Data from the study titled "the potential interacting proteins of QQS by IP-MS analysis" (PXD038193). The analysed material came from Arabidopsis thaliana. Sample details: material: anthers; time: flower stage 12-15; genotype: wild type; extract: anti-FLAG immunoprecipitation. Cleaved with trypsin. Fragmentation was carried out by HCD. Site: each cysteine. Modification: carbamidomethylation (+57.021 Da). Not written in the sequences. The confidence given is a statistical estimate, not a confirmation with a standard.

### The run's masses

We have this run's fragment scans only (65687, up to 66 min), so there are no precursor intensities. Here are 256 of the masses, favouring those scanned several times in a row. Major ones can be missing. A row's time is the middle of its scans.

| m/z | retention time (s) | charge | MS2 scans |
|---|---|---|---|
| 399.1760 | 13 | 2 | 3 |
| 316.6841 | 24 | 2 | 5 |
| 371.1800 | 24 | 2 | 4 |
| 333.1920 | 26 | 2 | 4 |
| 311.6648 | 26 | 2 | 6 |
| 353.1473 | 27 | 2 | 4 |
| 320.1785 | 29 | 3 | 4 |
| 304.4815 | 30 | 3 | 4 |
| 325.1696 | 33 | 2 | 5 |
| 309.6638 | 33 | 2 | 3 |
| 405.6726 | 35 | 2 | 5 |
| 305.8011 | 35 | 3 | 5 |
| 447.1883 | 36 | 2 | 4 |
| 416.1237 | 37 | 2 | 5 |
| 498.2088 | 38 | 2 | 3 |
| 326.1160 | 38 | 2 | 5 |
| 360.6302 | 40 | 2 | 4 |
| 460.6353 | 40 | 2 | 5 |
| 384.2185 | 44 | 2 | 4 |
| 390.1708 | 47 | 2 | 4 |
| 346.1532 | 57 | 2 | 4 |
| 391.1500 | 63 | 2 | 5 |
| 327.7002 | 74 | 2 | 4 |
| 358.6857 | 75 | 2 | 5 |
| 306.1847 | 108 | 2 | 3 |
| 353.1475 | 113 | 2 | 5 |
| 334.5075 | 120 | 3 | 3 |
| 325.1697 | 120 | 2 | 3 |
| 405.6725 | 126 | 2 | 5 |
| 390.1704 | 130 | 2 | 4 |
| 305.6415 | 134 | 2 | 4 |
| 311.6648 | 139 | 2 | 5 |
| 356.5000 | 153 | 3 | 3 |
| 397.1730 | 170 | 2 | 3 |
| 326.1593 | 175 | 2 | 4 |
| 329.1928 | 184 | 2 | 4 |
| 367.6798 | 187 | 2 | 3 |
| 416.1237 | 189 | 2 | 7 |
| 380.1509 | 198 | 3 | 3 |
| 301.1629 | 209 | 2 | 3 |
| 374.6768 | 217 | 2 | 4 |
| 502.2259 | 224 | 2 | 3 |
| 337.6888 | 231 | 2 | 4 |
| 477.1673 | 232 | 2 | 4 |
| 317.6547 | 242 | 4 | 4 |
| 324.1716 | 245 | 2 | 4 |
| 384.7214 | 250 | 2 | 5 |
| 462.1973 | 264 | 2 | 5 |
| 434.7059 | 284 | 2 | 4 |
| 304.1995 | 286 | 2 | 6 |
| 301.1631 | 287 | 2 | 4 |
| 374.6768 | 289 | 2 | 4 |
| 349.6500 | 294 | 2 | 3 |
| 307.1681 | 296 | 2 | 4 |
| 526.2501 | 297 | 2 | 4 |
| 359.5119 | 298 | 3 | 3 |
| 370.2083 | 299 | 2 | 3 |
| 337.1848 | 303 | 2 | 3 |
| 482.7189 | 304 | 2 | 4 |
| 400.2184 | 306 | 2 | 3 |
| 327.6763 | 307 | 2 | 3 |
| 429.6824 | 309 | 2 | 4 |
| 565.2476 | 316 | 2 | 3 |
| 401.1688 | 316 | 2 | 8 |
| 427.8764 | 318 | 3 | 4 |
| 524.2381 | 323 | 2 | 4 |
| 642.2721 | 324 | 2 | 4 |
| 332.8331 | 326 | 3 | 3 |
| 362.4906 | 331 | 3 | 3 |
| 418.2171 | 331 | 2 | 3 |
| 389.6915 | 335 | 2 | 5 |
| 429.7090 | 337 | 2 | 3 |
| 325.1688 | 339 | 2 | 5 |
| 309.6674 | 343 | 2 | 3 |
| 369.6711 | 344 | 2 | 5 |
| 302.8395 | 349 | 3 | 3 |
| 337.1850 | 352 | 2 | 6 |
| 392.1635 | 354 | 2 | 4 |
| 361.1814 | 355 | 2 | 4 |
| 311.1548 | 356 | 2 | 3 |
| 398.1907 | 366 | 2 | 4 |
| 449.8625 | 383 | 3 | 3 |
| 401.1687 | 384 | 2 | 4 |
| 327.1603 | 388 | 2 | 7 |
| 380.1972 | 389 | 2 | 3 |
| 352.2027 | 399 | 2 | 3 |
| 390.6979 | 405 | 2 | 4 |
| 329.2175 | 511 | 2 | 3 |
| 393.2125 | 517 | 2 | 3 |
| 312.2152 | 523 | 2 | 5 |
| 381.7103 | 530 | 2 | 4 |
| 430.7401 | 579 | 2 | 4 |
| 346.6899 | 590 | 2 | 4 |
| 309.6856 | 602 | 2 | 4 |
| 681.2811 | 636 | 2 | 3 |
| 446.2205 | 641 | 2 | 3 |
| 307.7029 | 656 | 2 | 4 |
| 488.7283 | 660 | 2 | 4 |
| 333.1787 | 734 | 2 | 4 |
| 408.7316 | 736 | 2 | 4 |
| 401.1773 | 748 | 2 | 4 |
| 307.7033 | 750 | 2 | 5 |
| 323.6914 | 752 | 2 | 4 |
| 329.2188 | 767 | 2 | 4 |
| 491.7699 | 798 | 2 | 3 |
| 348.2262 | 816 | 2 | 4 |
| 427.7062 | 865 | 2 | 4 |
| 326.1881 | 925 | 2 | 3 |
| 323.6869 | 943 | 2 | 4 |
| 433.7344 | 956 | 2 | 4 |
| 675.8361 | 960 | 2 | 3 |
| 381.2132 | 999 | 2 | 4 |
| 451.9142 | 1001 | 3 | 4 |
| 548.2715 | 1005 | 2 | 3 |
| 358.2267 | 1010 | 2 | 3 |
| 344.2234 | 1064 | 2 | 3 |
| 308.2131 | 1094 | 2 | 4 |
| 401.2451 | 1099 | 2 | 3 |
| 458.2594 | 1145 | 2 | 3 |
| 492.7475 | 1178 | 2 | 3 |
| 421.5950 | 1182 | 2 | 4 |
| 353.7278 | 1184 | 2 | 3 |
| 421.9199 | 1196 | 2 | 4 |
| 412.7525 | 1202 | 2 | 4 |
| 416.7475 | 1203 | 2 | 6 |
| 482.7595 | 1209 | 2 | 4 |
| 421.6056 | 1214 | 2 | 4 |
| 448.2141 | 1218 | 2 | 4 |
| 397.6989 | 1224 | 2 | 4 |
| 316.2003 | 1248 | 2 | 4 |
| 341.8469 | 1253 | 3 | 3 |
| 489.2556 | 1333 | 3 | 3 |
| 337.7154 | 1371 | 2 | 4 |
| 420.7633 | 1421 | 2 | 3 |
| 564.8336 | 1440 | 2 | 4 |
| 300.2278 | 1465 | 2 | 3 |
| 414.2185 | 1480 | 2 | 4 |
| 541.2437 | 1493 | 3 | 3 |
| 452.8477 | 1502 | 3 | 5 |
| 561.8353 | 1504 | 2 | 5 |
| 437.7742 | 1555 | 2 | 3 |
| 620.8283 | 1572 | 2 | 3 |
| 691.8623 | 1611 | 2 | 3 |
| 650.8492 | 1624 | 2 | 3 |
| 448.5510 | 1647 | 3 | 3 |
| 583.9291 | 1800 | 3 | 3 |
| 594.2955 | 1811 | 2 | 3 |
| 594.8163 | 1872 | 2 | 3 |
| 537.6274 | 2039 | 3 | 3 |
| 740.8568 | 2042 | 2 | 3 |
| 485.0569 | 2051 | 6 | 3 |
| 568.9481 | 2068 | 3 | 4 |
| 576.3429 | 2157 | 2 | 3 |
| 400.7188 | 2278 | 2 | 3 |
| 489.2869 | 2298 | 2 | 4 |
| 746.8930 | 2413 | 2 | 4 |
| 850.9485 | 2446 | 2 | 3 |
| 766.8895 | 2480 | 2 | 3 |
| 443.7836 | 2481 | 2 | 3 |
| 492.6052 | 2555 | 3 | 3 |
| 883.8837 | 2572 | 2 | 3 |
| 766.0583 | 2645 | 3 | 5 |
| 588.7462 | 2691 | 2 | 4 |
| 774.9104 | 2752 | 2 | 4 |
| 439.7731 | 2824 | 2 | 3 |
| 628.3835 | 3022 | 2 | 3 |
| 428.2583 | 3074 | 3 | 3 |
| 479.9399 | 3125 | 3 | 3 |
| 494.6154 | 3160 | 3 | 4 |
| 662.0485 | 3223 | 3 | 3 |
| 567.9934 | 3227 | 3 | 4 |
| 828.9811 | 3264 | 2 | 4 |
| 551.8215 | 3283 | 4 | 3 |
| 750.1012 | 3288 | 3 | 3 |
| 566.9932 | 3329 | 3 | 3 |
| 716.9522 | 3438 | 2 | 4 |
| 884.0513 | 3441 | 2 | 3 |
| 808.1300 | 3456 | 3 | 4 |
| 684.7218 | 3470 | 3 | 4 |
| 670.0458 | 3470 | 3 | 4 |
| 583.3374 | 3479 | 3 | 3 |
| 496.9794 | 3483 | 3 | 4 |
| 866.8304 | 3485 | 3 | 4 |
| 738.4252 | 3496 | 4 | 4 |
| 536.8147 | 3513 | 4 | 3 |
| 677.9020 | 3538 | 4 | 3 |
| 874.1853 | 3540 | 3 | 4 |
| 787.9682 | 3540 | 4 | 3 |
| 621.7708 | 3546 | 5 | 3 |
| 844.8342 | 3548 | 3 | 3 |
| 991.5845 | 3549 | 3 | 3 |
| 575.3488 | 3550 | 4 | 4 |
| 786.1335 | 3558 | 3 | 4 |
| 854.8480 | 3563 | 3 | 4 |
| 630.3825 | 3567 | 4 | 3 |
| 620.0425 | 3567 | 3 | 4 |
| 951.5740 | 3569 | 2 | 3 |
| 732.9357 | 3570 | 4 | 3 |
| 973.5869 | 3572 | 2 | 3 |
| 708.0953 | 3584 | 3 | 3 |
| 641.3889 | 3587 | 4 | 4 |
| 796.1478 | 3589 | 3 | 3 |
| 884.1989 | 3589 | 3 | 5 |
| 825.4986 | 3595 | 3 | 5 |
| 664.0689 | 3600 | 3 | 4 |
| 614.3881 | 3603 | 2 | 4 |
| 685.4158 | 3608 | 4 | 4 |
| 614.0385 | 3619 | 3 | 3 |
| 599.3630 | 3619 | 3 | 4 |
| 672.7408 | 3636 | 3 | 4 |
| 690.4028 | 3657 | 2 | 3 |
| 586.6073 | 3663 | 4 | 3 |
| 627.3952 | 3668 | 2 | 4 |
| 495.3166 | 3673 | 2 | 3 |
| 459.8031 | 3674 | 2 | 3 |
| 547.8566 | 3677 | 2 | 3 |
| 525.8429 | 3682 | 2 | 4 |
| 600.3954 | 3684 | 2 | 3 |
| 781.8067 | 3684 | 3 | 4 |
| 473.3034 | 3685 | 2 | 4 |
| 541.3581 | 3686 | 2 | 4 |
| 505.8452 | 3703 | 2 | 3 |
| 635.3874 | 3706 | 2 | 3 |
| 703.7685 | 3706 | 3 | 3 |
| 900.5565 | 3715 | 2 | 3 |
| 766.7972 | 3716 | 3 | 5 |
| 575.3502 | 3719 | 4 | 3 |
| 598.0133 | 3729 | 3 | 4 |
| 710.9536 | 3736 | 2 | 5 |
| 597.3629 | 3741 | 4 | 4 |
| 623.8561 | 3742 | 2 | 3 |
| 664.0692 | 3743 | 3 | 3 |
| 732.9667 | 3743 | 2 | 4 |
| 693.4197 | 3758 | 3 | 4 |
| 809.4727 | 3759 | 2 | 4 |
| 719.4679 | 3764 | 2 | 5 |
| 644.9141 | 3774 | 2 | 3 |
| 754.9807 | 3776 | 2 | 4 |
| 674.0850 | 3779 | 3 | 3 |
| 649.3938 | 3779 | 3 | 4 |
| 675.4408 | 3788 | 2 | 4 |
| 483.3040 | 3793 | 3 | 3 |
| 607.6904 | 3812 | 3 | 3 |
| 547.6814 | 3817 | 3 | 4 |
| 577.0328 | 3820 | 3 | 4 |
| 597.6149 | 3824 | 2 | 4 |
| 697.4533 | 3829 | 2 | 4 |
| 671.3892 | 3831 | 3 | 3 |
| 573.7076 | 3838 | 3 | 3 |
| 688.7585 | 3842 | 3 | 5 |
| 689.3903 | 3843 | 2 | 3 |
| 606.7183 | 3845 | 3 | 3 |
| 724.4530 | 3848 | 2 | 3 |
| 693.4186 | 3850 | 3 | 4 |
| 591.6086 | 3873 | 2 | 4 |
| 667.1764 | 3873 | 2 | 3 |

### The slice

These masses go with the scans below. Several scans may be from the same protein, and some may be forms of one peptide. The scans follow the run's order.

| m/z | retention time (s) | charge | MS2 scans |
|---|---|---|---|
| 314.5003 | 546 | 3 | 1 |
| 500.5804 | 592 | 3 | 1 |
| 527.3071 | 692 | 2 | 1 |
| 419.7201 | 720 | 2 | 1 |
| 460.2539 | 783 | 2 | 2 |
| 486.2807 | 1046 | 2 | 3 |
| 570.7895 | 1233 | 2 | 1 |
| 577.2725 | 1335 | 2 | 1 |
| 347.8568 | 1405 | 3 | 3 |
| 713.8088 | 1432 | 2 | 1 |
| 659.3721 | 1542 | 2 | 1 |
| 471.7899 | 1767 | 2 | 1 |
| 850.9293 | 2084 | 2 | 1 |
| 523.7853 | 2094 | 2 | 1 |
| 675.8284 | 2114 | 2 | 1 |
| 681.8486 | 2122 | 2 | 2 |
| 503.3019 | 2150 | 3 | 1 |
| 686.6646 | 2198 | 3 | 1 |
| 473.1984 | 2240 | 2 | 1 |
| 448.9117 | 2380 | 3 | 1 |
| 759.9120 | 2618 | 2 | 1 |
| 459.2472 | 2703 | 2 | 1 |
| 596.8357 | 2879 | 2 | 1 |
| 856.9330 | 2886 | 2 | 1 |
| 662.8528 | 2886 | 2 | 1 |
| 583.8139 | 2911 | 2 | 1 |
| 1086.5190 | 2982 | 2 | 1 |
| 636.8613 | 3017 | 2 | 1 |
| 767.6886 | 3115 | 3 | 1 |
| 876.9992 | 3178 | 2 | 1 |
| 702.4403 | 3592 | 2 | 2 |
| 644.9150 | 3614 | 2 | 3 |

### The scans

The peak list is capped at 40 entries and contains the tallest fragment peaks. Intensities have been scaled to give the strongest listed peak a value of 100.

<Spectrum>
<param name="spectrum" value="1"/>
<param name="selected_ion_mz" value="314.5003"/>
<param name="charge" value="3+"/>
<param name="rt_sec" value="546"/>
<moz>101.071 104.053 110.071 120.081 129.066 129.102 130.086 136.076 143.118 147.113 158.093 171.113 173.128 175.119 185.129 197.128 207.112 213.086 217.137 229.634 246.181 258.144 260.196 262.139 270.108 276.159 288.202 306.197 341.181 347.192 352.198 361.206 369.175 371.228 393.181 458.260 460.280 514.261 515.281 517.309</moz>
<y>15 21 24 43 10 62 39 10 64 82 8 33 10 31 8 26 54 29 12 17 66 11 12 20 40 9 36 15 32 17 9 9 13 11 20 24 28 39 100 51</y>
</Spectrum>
Top candidate: MINDAHIK
Confidence in the match: probable, 90%
From: Alpha-aminoadipic semialdehyde synthase (LKR/SDH, Q9SMZ4)
Labelled peaks: immonium M 104.053, immonium H 110.071, y1-H2O 129.102, y1-NH3 130.086, y1 147.113, a2 217.137, y2 260.196

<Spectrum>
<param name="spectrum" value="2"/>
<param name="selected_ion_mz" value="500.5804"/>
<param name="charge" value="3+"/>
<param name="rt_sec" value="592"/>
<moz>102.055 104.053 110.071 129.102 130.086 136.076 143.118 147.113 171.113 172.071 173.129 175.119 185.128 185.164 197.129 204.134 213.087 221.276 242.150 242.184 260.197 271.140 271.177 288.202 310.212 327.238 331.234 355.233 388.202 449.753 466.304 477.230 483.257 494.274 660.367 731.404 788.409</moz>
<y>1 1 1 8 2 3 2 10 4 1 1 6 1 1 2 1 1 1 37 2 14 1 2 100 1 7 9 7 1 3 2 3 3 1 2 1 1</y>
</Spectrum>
Top candidate: KPPGGGLGGGGGMGSEGK
Confidence in the match: possible, 60%
From: Zinc finger CCCH domain-containing protein 36 (At3g12130, Q9C7C3), if the peptide is right
Labelled peaks: immonium E 102.055, immonium M 104.053, y1-H2O 129.102, y1-NH3 130.086, y1 147.113, y2 204.134, y5 477.230, b6 494.274

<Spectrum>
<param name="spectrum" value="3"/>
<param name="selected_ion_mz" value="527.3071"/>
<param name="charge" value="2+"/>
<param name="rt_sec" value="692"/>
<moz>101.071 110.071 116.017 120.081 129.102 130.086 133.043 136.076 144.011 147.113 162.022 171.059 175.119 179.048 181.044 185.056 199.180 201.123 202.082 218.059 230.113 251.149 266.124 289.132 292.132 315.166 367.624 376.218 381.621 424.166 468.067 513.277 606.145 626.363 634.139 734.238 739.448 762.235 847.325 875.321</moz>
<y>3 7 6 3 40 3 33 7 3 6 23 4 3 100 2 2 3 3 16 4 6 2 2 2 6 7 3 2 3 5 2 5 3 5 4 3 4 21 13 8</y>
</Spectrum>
Top candidate: SNLLIHQTK
Confidence in the match: confident, 99%
From: Uncharacterized protein At2g22400 (At2g22400, Q9SJZ4)
Labelled peaks: immonium Q 101.071, immonium H 110.071, y1-H2O 129.102, y1-NH3 130.086, y1 147.113, b2-NH3 185.056, b2 202.082, b3 315.166, y3 376.218, y4 513.277, y5 626.363, y6 739.448

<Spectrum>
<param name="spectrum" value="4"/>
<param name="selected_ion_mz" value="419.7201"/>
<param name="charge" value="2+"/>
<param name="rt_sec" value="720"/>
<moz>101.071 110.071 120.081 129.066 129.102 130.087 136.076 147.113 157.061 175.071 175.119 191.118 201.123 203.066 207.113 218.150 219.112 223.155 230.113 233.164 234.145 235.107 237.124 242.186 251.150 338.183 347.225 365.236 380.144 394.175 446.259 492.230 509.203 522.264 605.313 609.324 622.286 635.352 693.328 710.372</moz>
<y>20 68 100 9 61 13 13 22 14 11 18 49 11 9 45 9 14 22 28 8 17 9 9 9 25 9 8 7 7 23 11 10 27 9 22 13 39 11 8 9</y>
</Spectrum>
Top candidate: GATYDLAK
Confidence in the match: confident, 99%
From: Phosphoglucan phosphatase LSF2, chloroplastic (LSF2, Q9SRK5)
Labelled peaks: a2 101.071, b2 129.066, y1-H2O 129.102, y1-NH3 130.087, immonium Y 136.076, y1 147.113, y2-NH3 201.123, y2 218.150, b3 230.113, y4 446.259, y5 609.324, y6 710.372

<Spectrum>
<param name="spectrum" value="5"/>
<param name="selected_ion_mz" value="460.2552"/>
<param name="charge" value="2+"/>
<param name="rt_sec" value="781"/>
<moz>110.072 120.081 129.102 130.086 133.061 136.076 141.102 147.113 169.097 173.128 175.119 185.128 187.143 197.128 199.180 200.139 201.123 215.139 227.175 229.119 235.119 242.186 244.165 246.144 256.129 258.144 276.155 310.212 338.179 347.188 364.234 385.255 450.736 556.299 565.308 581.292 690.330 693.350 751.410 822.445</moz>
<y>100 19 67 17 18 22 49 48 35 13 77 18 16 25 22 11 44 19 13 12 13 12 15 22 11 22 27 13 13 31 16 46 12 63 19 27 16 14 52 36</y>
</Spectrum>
Top candidate: PASVVQYR
Confidence in the match: confident, 99%
From: Protein ACTIVITY OF BC1 COMPLEX KINASE 3, chloroplastic (ABC1K3, Q9MA15)
Labelled peaks: immonium Y 136.076, a2 141.102, b2 169.097, y1 175.119, b3 256.129, int. ASV 258.144, y2 338.179, y4 565.308, y6 751.410, y7 822.445

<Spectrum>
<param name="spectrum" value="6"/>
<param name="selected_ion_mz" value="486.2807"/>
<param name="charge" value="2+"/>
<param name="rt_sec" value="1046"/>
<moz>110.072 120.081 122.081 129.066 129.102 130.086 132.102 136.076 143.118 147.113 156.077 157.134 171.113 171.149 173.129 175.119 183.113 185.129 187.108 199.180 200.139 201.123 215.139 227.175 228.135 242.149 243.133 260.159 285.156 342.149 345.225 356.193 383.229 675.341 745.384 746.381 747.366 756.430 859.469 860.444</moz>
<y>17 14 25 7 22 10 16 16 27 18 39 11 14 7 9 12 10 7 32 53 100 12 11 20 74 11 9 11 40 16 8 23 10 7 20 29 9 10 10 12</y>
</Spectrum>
Top candidate: IINNEIQK
Confidence in the match: unlikely, 30%
Labelled peaks: y1-H2O 129.102, y1-NH3 130.086, y1 147.113, a2 199.180, b2 227.175, y6 745.384

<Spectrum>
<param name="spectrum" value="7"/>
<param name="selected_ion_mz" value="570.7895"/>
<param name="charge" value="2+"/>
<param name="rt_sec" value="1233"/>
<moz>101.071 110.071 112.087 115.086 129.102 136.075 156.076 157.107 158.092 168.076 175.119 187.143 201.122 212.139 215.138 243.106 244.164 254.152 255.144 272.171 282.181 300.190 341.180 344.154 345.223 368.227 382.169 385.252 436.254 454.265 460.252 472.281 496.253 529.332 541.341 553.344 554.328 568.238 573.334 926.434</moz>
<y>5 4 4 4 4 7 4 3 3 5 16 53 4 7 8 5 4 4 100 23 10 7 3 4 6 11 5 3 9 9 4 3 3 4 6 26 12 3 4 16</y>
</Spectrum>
Top candidate: TISSQQWYK
Confidence in the match: likely, 80%
From: Alpha-aminoadipic semialdehyde synthase (LKR/SDH, Q9SMZ4), if the peptide is right
Labelled peaks: immonium Q 101.071, y1-H2O 129.102, immonium Y 136.075, a2 187.143, b2 215.138, int. SQQ 344.154, y3 496.253, y7 926.434

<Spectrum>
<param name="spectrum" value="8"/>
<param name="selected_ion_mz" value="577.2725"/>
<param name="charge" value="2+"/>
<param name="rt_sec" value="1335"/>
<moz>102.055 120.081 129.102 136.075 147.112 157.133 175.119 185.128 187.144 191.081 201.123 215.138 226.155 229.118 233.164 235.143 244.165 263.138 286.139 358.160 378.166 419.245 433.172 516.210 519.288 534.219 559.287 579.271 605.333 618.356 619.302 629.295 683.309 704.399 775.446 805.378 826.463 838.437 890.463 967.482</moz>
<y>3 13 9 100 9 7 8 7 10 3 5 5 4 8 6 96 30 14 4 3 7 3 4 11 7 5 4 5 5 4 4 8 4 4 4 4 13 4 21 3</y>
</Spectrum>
Top candidate: EGSSTLCPFR
Confidence in the match: possible, 50%
From: Uncharacterized protein At2g22400 (At2g22400, Q9SJZ4), if the peptide is right
Labelled peaks: a1 102.055, immonium F 120.081, y1 175.119, y3 419.245, y4 579.271, y8 967.482
Probable co-eluting peptide: YVDAVM(ox)TIPK, 2+, precursor 576.80. Ions: y1 147.112, y2 244.165, b2 263.138, b3 378.166, y5 605.333, y6 704.399, y8 890.463

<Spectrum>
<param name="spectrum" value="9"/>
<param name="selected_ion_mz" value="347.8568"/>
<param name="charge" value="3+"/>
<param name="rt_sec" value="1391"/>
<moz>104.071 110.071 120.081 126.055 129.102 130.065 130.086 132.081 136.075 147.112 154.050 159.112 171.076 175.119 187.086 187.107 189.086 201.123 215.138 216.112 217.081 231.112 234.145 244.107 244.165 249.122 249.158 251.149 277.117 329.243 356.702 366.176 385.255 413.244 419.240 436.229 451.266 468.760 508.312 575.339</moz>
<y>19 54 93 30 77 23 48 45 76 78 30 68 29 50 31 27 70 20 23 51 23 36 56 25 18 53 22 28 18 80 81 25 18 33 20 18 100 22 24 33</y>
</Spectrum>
Top candidate: SELHDLLSK
Confidence in the match: confident, 99%
From: ADP-ribosylation factor-like protein 8a (ARL8A, Q8VY57) (or a close relative)
Labelled peaks: immonium H 110.071, y1-H2O 129.102, y1-NH3 130.086, y1 147.112, a2 189.086, b2 217.081, y2 234.145, y6²⁺ 356.702, int. LHD 366.176, y7²⁺ 413.244, y8-H2O²⁺ 468.760, y5 575.339

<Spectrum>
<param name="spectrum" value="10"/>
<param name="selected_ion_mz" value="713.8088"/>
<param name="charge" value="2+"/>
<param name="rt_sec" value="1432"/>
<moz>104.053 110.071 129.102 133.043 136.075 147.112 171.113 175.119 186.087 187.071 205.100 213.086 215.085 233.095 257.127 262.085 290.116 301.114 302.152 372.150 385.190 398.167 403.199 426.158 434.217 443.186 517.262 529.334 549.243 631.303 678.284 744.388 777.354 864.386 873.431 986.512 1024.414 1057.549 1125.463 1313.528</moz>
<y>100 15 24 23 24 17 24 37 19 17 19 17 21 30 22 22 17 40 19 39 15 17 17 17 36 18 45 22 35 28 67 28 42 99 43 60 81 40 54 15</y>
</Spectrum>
Top candidate: LGMTCSVEDCVR
Confidence in the match: confident, 99%
From: Probable calcium-binding protein CML26 (CML26, Q9C9U8)
Labelled peaks: immonium M 104.053, immonium C(cam) 133.043, b2 171.113, y1 175.119, int. MT-CO 205.100, int. MT-H2O 215.085, int. MT 233.095, int. TC 262.085, int. GMT 290.116, b3 302.152, b4-H2O 385.190, b4 403.199, y3 434.217, y4 549.243, y5 678.284, y6 777.354, y7 864.386, y8 1024.414, y9 1125.463, y11 1313.528

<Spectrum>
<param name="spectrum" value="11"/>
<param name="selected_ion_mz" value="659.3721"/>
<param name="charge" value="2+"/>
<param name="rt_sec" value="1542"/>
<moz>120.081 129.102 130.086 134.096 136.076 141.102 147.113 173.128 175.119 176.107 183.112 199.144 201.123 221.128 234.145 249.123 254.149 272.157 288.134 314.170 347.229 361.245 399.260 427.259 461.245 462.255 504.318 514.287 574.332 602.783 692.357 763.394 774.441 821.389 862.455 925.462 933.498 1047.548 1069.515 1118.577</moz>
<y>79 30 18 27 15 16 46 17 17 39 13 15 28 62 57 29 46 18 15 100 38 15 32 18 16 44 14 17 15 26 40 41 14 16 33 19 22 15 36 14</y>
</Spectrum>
Top candidate: GTILAVAGGSSASVK
Confidence in the match: probable, 90%
From: WD repeat-containing protein VIP3 (VIP3, Q9SZQ5)
Labelled peaks: y1-H2O 129.102, y1-NH3 130.086, y1 147.113, b3-H2O 254.149, b3 272.157, int. TILA 399.260, y8 692.357, y9 763.394, y10 862.455, y11 933.498

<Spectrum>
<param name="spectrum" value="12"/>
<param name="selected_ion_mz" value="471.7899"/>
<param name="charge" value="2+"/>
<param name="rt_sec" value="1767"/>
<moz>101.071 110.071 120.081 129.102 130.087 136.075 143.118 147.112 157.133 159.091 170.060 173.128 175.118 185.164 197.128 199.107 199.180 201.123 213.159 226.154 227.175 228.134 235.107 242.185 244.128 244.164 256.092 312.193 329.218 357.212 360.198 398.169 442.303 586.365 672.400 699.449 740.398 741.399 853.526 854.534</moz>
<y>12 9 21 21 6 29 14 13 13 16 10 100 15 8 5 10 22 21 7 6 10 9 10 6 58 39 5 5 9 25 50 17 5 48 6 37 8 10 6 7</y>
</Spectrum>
Top candidate: SGVLILGAGR
Confidence in the match: probable, 90%
From: Alpha-aminoadipic semialdehyde synthase (LKR/SDH, Q9SMZ4)
Labelled peaks: y1 175.118, b3 244.128, a4 329.218, b4 357.212, y4 360.198, y6 586.365, y7 699.449

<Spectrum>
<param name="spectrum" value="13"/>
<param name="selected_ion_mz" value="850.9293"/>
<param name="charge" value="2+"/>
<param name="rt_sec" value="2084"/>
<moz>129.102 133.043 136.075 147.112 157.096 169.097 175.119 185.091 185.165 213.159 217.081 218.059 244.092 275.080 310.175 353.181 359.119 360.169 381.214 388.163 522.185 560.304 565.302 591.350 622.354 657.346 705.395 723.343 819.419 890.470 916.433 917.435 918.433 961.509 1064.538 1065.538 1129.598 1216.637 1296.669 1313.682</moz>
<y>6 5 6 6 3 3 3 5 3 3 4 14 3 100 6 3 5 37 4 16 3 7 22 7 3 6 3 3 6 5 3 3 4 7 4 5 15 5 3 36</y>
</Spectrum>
Top candidate: CGGLPSPAAANNPLAYK
Confidence in the match: confident, 99%
From: Alpha-aminoadipic semialdehyde synthase (LKR/SDH, Q9SMZ4)
Labelled peaks: y1-H2O 129.102, a1 133.043, immonium Y 136.075, y1 147.112, int. PS-CO 157.096, int. PA 169.097, int. PS 185.091, b2 218.059, b3 275.080, y2 310.175, int. PSPA 353.181, a4 360.169, y3 381.214, b4 388.163, y11²⁺ 565.302, y5 591.350, y13²⁺ 657.346, y6 705.395, y8 890.470, y9 961.509, y11 1129.598, y12 1216.637, y13-NH3 1296.669, y13 1313.682

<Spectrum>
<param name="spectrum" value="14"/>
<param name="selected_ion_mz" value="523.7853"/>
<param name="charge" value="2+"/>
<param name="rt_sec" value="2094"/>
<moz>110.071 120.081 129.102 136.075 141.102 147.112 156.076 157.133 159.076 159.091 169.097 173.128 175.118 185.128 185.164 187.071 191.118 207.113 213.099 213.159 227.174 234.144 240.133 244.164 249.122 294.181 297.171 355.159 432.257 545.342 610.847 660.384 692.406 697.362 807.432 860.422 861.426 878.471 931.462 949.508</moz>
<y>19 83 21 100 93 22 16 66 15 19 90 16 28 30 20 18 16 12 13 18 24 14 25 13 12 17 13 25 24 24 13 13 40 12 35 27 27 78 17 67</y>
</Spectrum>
Top candidate: PAADFLASVR
Confidence in the match: confident, 99%
From: Alpha-aminoadipic semialdehyde synthase (LKR/SDH, Q9SMZ4)
Labelled peaks: immonium F 120.081, a2 141.102, int. LA-CO 157.133, int. AS 159.076, b2 169.097, y1 175.118, int. LA 185.128, int. AD 187.071, b3 240.133, b4 355.159, y4 432.257, y5 545.342, y6 692.406, y7 807.432, y8 878.471, y9 949.508

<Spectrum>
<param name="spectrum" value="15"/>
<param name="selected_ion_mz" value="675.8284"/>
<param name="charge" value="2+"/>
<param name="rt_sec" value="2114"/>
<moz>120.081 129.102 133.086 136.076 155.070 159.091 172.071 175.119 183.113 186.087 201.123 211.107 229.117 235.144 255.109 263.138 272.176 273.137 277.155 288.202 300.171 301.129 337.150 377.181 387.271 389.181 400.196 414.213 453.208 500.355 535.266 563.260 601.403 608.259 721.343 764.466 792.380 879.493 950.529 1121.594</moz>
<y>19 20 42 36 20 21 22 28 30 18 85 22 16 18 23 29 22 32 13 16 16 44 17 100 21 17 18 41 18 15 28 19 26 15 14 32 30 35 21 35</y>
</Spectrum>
Top candidate: ADASTIAISCWR
Confidence in the match: probable, 90%
From: Uncharacterized protein At2g22400 (At2g22400, Q9SJZ4)
Labelled peaks: immonium W 159.091, y1 175.119, y4 608.259, y5 721.343, y6 792.380

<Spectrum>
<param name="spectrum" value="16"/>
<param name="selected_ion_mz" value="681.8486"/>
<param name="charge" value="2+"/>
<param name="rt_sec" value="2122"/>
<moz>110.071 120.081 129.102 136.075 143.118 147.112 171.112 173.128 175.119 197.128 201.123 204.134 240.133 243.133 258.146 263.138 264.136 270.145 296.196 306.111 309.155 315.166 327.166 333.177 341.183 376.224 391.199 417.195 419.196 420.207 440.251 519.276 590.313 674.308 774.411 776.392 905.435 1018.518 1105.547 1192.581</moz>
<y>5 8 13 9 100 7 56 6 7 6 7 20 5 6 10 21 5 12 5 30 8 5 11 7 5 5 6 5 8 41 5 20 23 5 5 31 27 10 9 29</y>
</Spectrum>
Top candidate: AVSSLEWAVSEGK
Confidence in the match: confident, 99%
From: Phosphoglucan phosphatase LSF2, chloroplastic (LSF2, Q9SRK5)
Labelled peaks: y1-H2O 129.102, a2 143.118, y1 147.112, b2 171.112, int. SL-CO 173.128, int. SL 201.123, y2 204.134, b3-H2O 240.133, int. LE 243.133, b3 258.146, y3-H2O 315.166, b4-H2O 327.166, y3 333.177, int. SSLE 417.195, y4 420.207, b5-H2O 440.251, y5 519.276, y6 590.313, y7 776.392, y8 905.435, y9 1018.518, y10 1105.547, y11 1192.581

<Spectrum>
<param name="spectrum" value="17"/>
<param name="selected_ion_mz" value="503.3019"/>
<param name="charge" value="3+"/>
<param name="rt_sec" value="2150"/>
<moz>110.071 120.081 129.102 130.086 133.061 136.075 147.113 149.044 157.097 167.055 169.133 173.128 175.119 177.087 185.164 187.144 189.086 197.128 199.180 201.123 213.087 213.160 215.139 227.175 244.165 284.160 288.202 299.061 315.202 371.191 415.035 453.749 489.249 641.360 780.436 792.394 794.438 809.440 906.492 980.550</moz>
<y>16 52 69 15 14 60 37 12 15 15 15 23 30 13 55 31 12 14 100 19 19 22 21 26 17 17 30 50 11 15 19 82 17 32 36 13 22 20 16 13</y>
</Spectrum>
Top candidate: LISTLSIPRPDAPK
Confidence in the match: probable, 90%
From: WD repeat-containing protein VIP3 (VIP3, Q9SZQ5)
Labelled peaks: y1-H2O 129.102, y1-NH3 130.086, y1 147.113, a2 199.180, b2 227.175, y2 244.165, y3 315.202, y12²⁺ 641.360, y7 780.436, y9 980.550

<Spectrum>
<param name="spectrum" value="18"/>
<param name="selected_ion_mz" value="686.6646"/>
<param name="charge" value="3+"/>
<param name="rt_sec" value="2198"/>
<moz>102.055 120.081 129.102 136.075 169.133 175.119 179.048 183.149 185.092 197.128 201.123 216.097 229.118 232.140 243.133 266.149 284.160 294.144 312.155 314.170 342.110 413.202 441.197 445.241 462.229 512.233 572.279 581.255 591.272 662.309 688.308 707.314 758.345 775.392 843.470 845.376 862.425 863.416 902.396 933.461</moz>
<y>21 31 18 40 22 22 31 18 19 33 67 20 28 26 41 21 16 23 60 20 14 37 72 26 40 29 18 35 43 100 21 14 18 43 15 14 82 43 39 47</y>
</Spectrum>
Top candidate: DLTTPVVSGASQGSGEYFSR
Confidence in the match: probable, 90%
From: Protein ASPARTIC PROTEASE IN GUARD CELL 1 (ASPG1, Q9LS40)
Labelled peaks: immonium E 102.055, immonium F 120.081, immonium Y 136.075, y1 175.119, a2 201.123, int. SGA 216.097, b2 229.118, b3-H2O 312.155, b4-H2O 413.202, y4 572.279, y14-H2O²⁺ 707.314, y6 758.345, y7 845.376, y8 902.396

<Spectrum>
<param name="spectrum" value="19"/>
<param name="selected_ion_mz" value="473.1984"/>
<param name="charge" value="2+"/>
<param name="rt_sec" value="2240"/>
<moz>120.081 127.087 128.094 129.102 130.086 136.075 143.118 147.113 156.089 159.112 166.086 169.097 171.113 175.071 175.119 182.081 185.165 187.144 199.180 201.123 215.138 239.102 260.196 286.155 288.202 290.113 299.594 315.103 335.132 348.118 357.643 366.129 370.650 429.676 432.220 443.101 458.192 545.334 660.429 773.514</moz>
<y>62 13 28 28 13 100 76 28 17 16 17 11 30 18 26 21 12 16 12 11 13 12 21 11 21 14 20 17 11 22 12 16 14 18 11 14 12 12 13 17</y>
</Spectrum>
Top candidate: no confident match

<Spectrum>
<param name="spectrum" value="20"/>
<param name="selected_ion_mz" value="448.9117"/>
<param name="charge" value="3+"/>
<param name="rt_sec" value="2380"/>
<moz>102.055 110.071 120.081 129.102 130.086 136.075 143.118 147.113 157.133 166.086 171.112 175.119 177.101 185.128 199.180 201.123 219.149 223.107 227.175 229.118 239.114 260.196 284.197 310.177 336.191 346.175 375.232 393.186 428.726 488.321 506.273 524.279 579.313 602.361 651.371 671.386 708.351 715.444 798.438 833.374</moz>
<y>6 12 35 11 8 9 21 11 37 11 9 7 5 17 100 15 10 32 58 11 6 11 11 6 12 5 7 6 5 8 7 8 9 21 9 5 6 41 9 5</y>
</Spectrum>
Top candidate: HTATLLEFGDIK
Confidence in the match: confident, 99%
From: Alpha-aminoadipic semialdehyde synthase (LKR/SDH, Q9SMZ4)
Labelled peaks: immonium E 102.055, immonium H 110.071, immonium F 120.081, y1-H2O 129.102, y1-NH3 130.086, y1 147.113, b2 239.114, y2 260.196, b6-H2O²⁺ 310.177, b4-H2O 393.186, b5-H2O 506.273, b5 524.279, y5 579.313, y6 708.351

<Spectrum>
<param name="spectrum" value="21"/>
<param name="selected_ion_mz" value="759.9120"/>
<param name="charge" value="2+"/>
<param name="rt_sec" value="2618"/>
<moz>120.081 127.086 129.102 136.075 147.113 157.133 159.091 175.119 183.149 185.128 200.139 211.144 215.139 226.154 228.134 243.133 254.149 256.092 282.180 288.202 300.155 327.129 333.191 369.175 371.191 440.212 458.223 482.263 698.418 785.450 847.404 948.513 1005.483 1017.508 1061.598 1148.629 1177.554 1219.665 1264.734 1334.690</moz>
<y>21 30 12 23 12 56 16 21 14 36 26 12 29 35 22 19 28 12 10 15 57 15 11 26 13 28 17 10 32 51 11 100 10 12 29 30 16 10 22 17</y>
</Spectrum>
Top candidate: AIDASIYSPELIAR
Confidence in the match: confident, 99%
From: Protein ACTIVITY OF BC1 COMPLEX KINASE 3, chloroplastic (ABC1K3, Q9MA15)
Labelled peaks: immonium Y 136.075, a2 157.133, y1 175.119, b2 185.128, int. EL-CO 215.139, int. EL 243.133, b3 300.155, b4 371.191, b5-H2O 440.212, b5 458.223, y6 698.418, y7 785.450, y8 948.513, y9 1061.598, y10 1148.629, y11 1219.665, y12 1334.690

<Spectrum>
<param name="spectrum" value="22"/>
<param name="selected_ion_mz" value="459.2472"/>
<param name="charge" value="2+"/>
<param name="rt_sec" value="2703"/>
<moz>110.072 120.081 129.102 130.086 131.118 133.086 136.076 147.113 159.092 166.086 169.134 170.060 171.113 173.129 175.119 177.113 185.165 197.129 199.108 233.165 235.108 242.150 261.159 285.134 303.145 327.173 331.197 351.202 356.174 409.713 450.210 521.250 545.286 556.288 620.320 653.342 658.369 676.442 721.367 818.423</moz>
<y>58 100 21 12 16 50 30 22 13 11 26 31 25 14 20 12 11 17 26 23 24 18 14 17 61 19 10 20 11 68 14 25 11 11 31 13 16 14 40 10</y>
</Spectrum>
Top candidate: VPTVAFHF
Confidence in the match: confident, 99%
From: Protein ASPARTIC PROTEASE IN GUARD CELL 1 (ASPG1, Q9LS40)
Labelled peaks: immonium H 110.072, immonium F 120.081, y1 166.086, a2 169.134, int. VA 171.113, b2 197.129, int. PT 199.108, y2-H2O 285.134, y2 303.145, int. AFH 356.174, y7²⁺ 409.713, y3 450.210, y4 521.250, y5 620.320, int. PTVAFH 653.342, y6 721.367, y7 818.423

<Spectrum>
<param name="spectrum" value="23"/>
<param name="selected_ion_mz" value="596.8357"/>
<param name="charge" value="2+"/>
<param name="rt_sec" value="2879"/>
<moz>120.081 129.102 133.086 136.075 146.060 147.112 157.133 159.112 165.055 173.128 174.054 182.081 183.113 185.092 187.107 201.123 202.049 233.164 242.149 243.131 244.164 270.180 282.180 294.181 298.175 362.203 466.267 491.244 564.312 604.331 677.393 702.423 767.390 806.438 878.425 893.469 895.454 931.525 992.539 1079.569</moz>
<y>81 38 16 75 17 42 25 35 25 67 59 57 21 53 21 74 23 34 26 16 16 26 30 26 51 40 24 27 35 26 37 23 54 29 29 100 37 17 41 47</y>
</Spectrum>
Top candidate: ISVSELGNVFK
Confidence in the match: confident, 99%
From: Probable calcium-binding protein CML26 (CML26, Q9C9U8)
Labelled peaks: immonium F 120.081, y1-H2O 129.102, y1 147.112, int. SV-CO 159.112, a2 173.128, b2-H2O 183.113, int. SV 187.107, b2 201.123, int. EL 243.131, b3-H2O 282.180, y2 294.181, y5 564.312, y6 677.393, y7 806.438, y8 893.469, y9 992.539, y10 1079.569

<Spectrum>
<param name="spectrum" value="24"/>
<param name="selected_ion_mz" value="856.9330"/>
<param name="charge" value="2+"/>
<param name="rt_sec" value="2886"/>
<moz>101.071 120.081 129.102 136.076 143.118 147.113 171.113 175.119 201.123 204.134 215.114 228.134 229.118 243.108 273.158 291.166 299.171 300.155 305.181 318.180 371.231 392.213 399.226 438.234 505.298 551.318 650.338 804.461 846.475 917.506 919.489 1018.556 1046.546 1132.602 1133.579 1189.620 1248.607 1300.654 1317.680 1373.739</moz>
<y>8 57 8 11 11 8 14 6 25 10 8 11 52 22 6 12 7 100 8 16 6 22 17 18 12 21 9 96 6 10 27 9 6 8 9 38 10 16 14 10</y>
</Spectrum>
Top candidate: LGFFDSEANQVLSTGK
Confidence in the match: confident, 99%
From: Alpha-aminoadipic semialdehyde synthase (LKR/SDH, Q9SMZ4)
Labelled peaks: immonium Q 101.071, immonium F 120.081, y1-H2O 129.102, a2 143.118, y1 147.113, b2 171.113, y2 204.134, y3 305.181, b3 318.180, y4 392.213, y5 505.298, y9 917.506, y10 1046.546, y11 1133.579, y12 1248.607

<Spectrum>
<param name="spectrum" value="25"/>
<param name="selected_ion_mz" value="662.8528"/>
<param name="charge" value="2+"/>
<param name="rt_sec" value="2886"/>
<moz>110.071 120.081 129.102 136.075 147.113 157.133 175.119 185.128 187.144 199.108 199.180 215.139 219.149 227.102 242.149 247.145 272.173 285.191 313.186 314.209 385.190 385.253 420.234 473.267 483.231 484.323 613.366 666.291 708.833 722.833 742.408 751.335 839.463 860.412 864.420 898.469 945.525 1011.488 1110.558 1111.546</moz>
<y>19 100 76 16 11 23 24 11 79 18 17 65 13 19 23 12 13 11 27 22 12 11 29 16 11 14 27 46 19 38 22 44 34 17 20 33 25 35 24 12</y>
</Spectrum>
Top candidate: TIVFLGFNEER
Confidence in the match: probable, 90%
From: Alpha-aminoadipic semialdehyde synthase (LKR/SDH, Q9SMZ4)
Labelled peaks: immonium F 120.081, y1 175.119, a2 187.144, b2 215.139, int. VF-CO 219.149, int. VF 247.145, b3 314.209, b6-H2O 613.366, y6 751.335, y7 864.420, y8 1011.488, y9 1110.558

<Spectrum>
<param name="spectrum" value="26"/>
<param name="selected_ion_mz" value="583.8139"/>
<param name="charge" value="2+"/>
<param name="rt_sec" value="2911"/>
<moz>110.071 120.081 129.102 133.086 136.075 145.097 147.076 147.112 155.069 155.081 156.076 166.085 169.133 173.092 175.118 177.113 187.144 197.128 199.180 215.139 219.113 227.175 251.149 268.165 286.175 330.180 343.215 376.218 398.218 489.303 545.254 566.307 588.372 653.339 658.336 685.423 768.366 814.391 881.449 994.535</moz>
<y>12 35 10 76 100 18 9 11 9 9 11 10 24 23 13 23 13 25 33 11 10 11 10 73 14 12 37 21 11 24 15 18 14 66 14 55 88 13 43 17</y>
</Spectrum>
Top candidate: ATLIDSPFFR
Confidence in the match: confident, 99%
From: Alpha-aminoadipic semialdehyde synthase (LKR/SDH, Q9SMZ4)
Labelled peaks: immonium F 120.081, a2 145.097, b2-H2O 155.081, b2 173.092, y1 175.118, int. TL-CO 187.144, int. TL-H2O 197.128, int. LI-CO 199.180, int. TL 215.139, int. LI 227.175, b3-H2O 268.165, b3 286.175, y4 566.307, y5 653.339, y6 768.366, y7 881.449, y8 994.535
Probable co-eluting peptide: IHFM(ox)LSSYAPVISAAK, 3+, precursor 584.31. Ions: y1 147.112, b2 251.149, y4 376.218, b3 398.218, y5 489.303, b4 545.254, y6 588.372, b5 658.336, y7 685.423

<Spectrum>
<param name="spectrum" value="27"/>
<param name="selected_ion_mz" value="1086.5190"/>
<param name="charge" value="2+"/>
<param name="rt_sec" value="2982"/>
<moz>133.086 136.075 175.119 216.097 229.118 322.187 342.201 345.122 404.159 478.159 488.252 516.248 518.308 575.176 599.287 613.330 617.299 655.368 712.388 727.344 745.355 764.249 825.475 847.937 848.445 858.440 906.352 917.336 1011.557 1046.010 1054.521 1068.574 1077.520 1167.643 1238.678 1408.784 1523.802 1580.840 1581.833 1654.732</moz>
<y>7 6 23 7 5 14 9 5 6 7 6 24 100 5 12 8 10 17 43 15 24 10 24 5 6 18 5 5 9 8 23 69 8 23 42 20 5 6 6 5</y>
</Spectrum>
Top candidate: AGSM(ox)DNGDGIAVGWLGHPVFR
Confidence in the match: confident, 99%
From: Photosystem II CP47 reaction center protein (psbB, P56777)
Labelled peaks: y1 175.119, b3 216.097, y2 322.187, b4-H2O 345.122, b5 478.159, y4 518.308, b6-NH3 575.176, y5 655.368, y6 712.388, b8 764.249, y7 825.475, y16²⁺ 847.937, y16²⁺ 13C 848.445, b10-NH3 917.336, y8 1011.557, parent-CH4SO²⁺ 1054.521, y9 1068.574, parent-H2O²⁺ 1077.520, y10 1167.643, y11 1238.678, y13 1408.784, y14 1523.802, y15 1580.840, y15 13C 1581.833, b17 1654.732

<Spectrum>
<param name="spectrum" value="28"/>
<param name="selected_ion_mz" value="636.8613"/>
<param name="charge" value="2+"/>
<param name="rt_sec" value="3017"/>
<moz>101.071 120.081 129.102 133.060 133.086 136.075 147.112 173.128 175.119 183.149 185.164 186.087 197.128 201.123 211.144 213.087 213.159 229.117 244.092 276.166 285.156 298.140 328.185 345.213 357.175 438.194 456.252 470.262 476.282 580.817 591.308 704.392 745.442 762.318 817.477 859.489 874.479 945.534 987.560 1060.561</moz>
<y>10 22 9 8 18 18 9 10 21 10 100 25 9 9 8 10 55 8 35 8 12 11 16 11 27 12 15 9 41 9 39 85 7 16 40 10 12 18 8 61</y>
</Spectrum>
Top candidate: VLDQIIDSLTR
Confidence in the match: confident, 99%
From: Alpha-aminoadipic semialdehyde synthase (LKR/SDH, Q9SMZ4)
Labelled peaks: immonium Q 101.071, int. SL-CO 173.128, y1 175.119, a2 185.164, int. SL 201.123, b2 213.159, int. LD 229.117, int. DQ 244.092, y2 276.166, b3 328.185, int. LDQ 357.175, int. LDQI 470.262, y4 476.282, y5 591.308, y6 704.392, y7 817.477, y8 945.534, y9 1060.561

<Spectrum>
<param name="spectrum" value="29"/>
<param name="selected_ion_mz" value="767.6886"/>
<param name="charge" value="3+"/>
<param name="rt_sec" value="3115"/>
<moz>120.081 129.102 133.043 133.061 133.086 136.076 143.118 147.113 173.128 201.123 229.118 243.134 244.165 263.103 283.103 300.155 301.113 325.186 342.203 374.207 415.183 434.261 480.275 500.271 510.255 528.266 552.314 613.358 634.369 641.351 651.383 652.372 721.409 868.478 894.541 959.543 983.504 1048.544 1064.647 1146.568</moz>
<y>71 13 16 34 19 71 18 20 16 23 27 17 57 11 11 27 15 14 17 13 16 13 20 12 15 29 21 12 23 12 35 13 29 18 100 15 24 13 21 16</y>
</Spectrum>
Top candidate: GSSSISLFDTCYDFSSLSTVK
Confidence in the match: probable, 90%
From: Protein ASPARTIC PROTEASE IN GUARD CELL 1 (ASPG1, Q9LS40)
Labelled peaks: immonium F 120.081, y1-H2O 129.102, immonium C(cam) 133.043, immonium Y 136.076, y1 147.113, b4-H2O 301.113, y4 434.261, y7 721.409, y8 868.478, y9 983.504, y10 1146.568

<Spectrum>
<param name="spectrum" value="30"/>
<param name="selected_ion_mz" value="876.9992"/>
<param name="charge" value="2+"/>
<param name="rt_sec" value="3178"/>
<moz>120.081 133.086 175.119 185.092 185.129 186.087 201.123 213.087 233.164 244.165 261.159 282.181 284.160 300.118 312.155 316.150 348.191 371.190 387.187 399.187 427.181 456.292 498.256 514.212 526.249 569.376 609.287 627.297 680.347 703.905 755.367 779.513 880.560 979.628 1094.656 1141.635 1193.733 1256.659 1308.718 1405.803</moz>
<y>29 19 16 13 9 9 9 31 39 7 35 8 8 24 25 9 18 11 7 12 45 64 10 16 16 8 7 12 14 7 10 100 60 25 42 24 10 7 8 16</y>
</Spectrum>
Top candidate: FLSPDVDVTPIIPALR
Confidence in the match: confident, 99%
From: Protein ACTIVITY OF BC1 COMPLEX KINASE 3, chloroplastic (ABC1K3, Q9MA15)
Labelled peaks: immonium F 120.081, y1 175.119, int. SP 185.092, int. AL 185.129, int. LS 201.123, int. PD 213.087, a2 233.164, b2 261.159, int. IPA 282.181, int. SPD 300.118, int. PDV 312.155, int. DVT 316.150, b3 348.191, int. SPDV 399.187, int. PDVD 427.181, y4 456.292, int. PDVDV 526.249, y5 569.376, int. PDVDVT 627.297, y7 779.513, y8 880.560, y9 979.628, y10 1094.656, y11 1193.733, y13 1405.803

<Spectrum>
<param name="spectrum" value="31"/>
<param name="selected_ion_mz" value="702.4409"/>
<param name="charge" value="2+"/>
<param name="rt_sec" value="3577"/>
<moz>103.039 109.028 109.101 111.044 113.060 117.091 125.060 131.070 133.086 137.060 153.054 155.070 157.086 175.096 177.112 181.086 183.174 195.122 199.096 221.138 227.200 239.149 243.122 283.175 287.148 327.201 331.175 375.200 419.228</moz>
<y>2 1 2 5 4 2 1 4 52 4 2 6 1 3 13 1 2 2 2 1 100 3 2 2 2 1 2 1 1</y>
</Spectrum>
Top candidate: no peptide assigned

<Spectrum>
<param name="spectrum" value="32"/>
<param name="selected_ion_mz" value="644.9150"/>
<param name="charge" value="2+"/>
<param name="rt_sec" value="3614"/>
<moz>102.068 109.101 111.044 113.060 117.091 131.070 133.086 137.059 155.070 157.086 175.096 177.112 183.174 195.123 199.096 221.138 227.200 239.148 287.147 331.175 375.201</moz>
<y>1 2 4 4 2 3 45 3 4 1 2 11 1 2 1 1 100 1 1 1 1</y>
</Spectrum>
Top candidate: no confident match

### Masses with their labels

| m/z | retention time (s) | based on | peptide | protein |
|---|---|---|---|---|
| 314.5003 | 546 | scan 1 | MINDAHIK | LKR/SDH |
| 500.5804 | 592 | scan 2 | KPPGGGLGGGGGMGSEGK (uncertain) | At3g12130, if the peptide is right |
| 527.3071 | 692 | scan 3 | SNLLIHQTK | Uncharacterized protein At2g22400 (Q9SJZ4) |
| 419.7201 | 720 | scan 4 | GATYDLAK | LSF2 |
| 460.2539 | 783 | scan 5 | PASVVQYR | ABC1K3 |
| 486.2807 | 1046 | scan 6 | IINNEIQK (only a guess) | - |
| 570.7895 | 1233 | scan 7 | TISSQQWYK (uncertain) | LKR/SDH, if the peptide is right |
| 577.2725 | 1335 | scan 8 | EGSSTLCPFR (uncertain) | Uncharacterized protein At2g22400 (Q9SJZ4), if the peptide is right |
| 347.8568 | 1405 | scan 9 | SELHDLLSK | ARL8A (or a close relative) |
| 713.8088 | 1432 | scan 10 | LGMTCSVEDCVR | CML26 |
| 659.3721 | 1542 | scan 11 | GTILAVAGGSSASVK | VIP3 |
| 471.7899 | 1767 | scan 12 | SGVLILGAGR | LKR/SDH |
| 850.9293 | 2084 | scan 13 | CGGLPSPAAANNPLAYK | LKR/SDH |
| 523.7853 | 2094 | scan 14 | PAADFLASVR | LKR/SDH |
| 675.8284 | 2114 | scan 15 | ADASTIAISCWR | Uncharacterized protein At2g22400 (Q9SJZ4) |
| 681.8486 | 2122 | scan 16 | AVSSLEWAVSEGK | LSF2 |
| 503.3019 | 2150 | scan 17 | LISTLSIPRPDAPK | VIP3 |
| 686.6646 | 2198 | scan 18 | DLTTPVVSGASQGSGEYFSR | ASPG1 |
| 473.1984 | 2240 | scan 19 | not assigned | - |
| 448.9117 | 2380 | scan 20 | HTATLLEFGDIK | LKR/SDH |
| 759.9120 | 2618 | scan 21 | AIDASIYSPELIAR | ABC1K3 |
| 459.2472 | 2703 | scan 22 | VPTVAFHF | ASPG1 |
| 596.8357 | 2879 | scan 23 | ISVSELGNVFK | CML26 |
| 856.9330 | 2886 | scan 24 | LGFFDSEANQVLSTGK | LKR/SDH |
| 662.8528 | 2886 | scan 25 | TIVFLGFNEER | LKR/SDH |
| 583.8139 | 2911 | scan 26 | ATLIDSPFFR | LKR/SDH |
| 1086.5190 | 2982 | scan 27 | AGSM(ox)DNGDGIAVGWLGHPVFR | psbB |
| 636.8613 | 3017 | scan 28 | VLDQIIDSLTR | LKR/SDH |
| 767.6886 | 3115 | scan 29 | GSSSISLFDTCYDFSSLSTVK | ASPG1 |
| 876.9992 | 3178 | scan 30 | FLSPDVDVTPIIPALR | ABC1K3 |
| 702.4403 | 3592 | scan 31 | not assigned | - |
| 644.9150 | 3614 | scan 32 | not assigned | - |

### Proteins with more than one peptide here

- Scans 1, 12, 13, 14, 20, 24, 25, 26 and 28: 9 peptides of Alpha-aminoadipic semialdehyde synthase (LKR/SDH, Q9SMZ4). These scans cover residues 364-373, 536-546, 587-596, 600-609, 741-748, 759-775, 868-883, 932-942 and 992-1003 of its 1064 residues. Scan 7 may belong here too.
- Scans 3 and 15: 2 peptides of Uncharacterized protein At2g22400 (At2g22400, Q9SJZ4). These scans cover residues 231-239 and 778-789 of its 837 residues. Scan 8 may belong here too.
- Scans 4 and 16: 2 peptides of Phosphoglucan phosphatase LSF2, chloroplastic (LSF2, Q9SRK5). These scans cover residues 174-186 and 238-245 of its 282 residues.
- Scans 5, 21 and 30: 3 peptides of Protein ACTIVITY OF BC1 COMPLEX KINASE 3, chloroplastic (ABC1K3, Q9MA15). These scans cover residues 65-72, 90-103 and 436-451 of its 711 residues.
- Scans 10 and 23: 2 peptides of Probable calcium-binding protein CML26 (CML26, Q9C9U8). These scans cover residues 36-46 and 117-128 of its 163 residues.
- Scans 11 and 17: 2 peptides of WD repeat-containing protein VIP3 (VIP3, Q9SZQ5). These scans cover residues 114-128 and 137-150 of its 321 residues.
- Scans 18, 22 and 29: 3 peptides of Protein ASPARTIC PROTEASE IN GUARD CELL 1 (ASPG1, Q9LS40). These scans cover residues 146-165 and 409-437 of its 500 residues.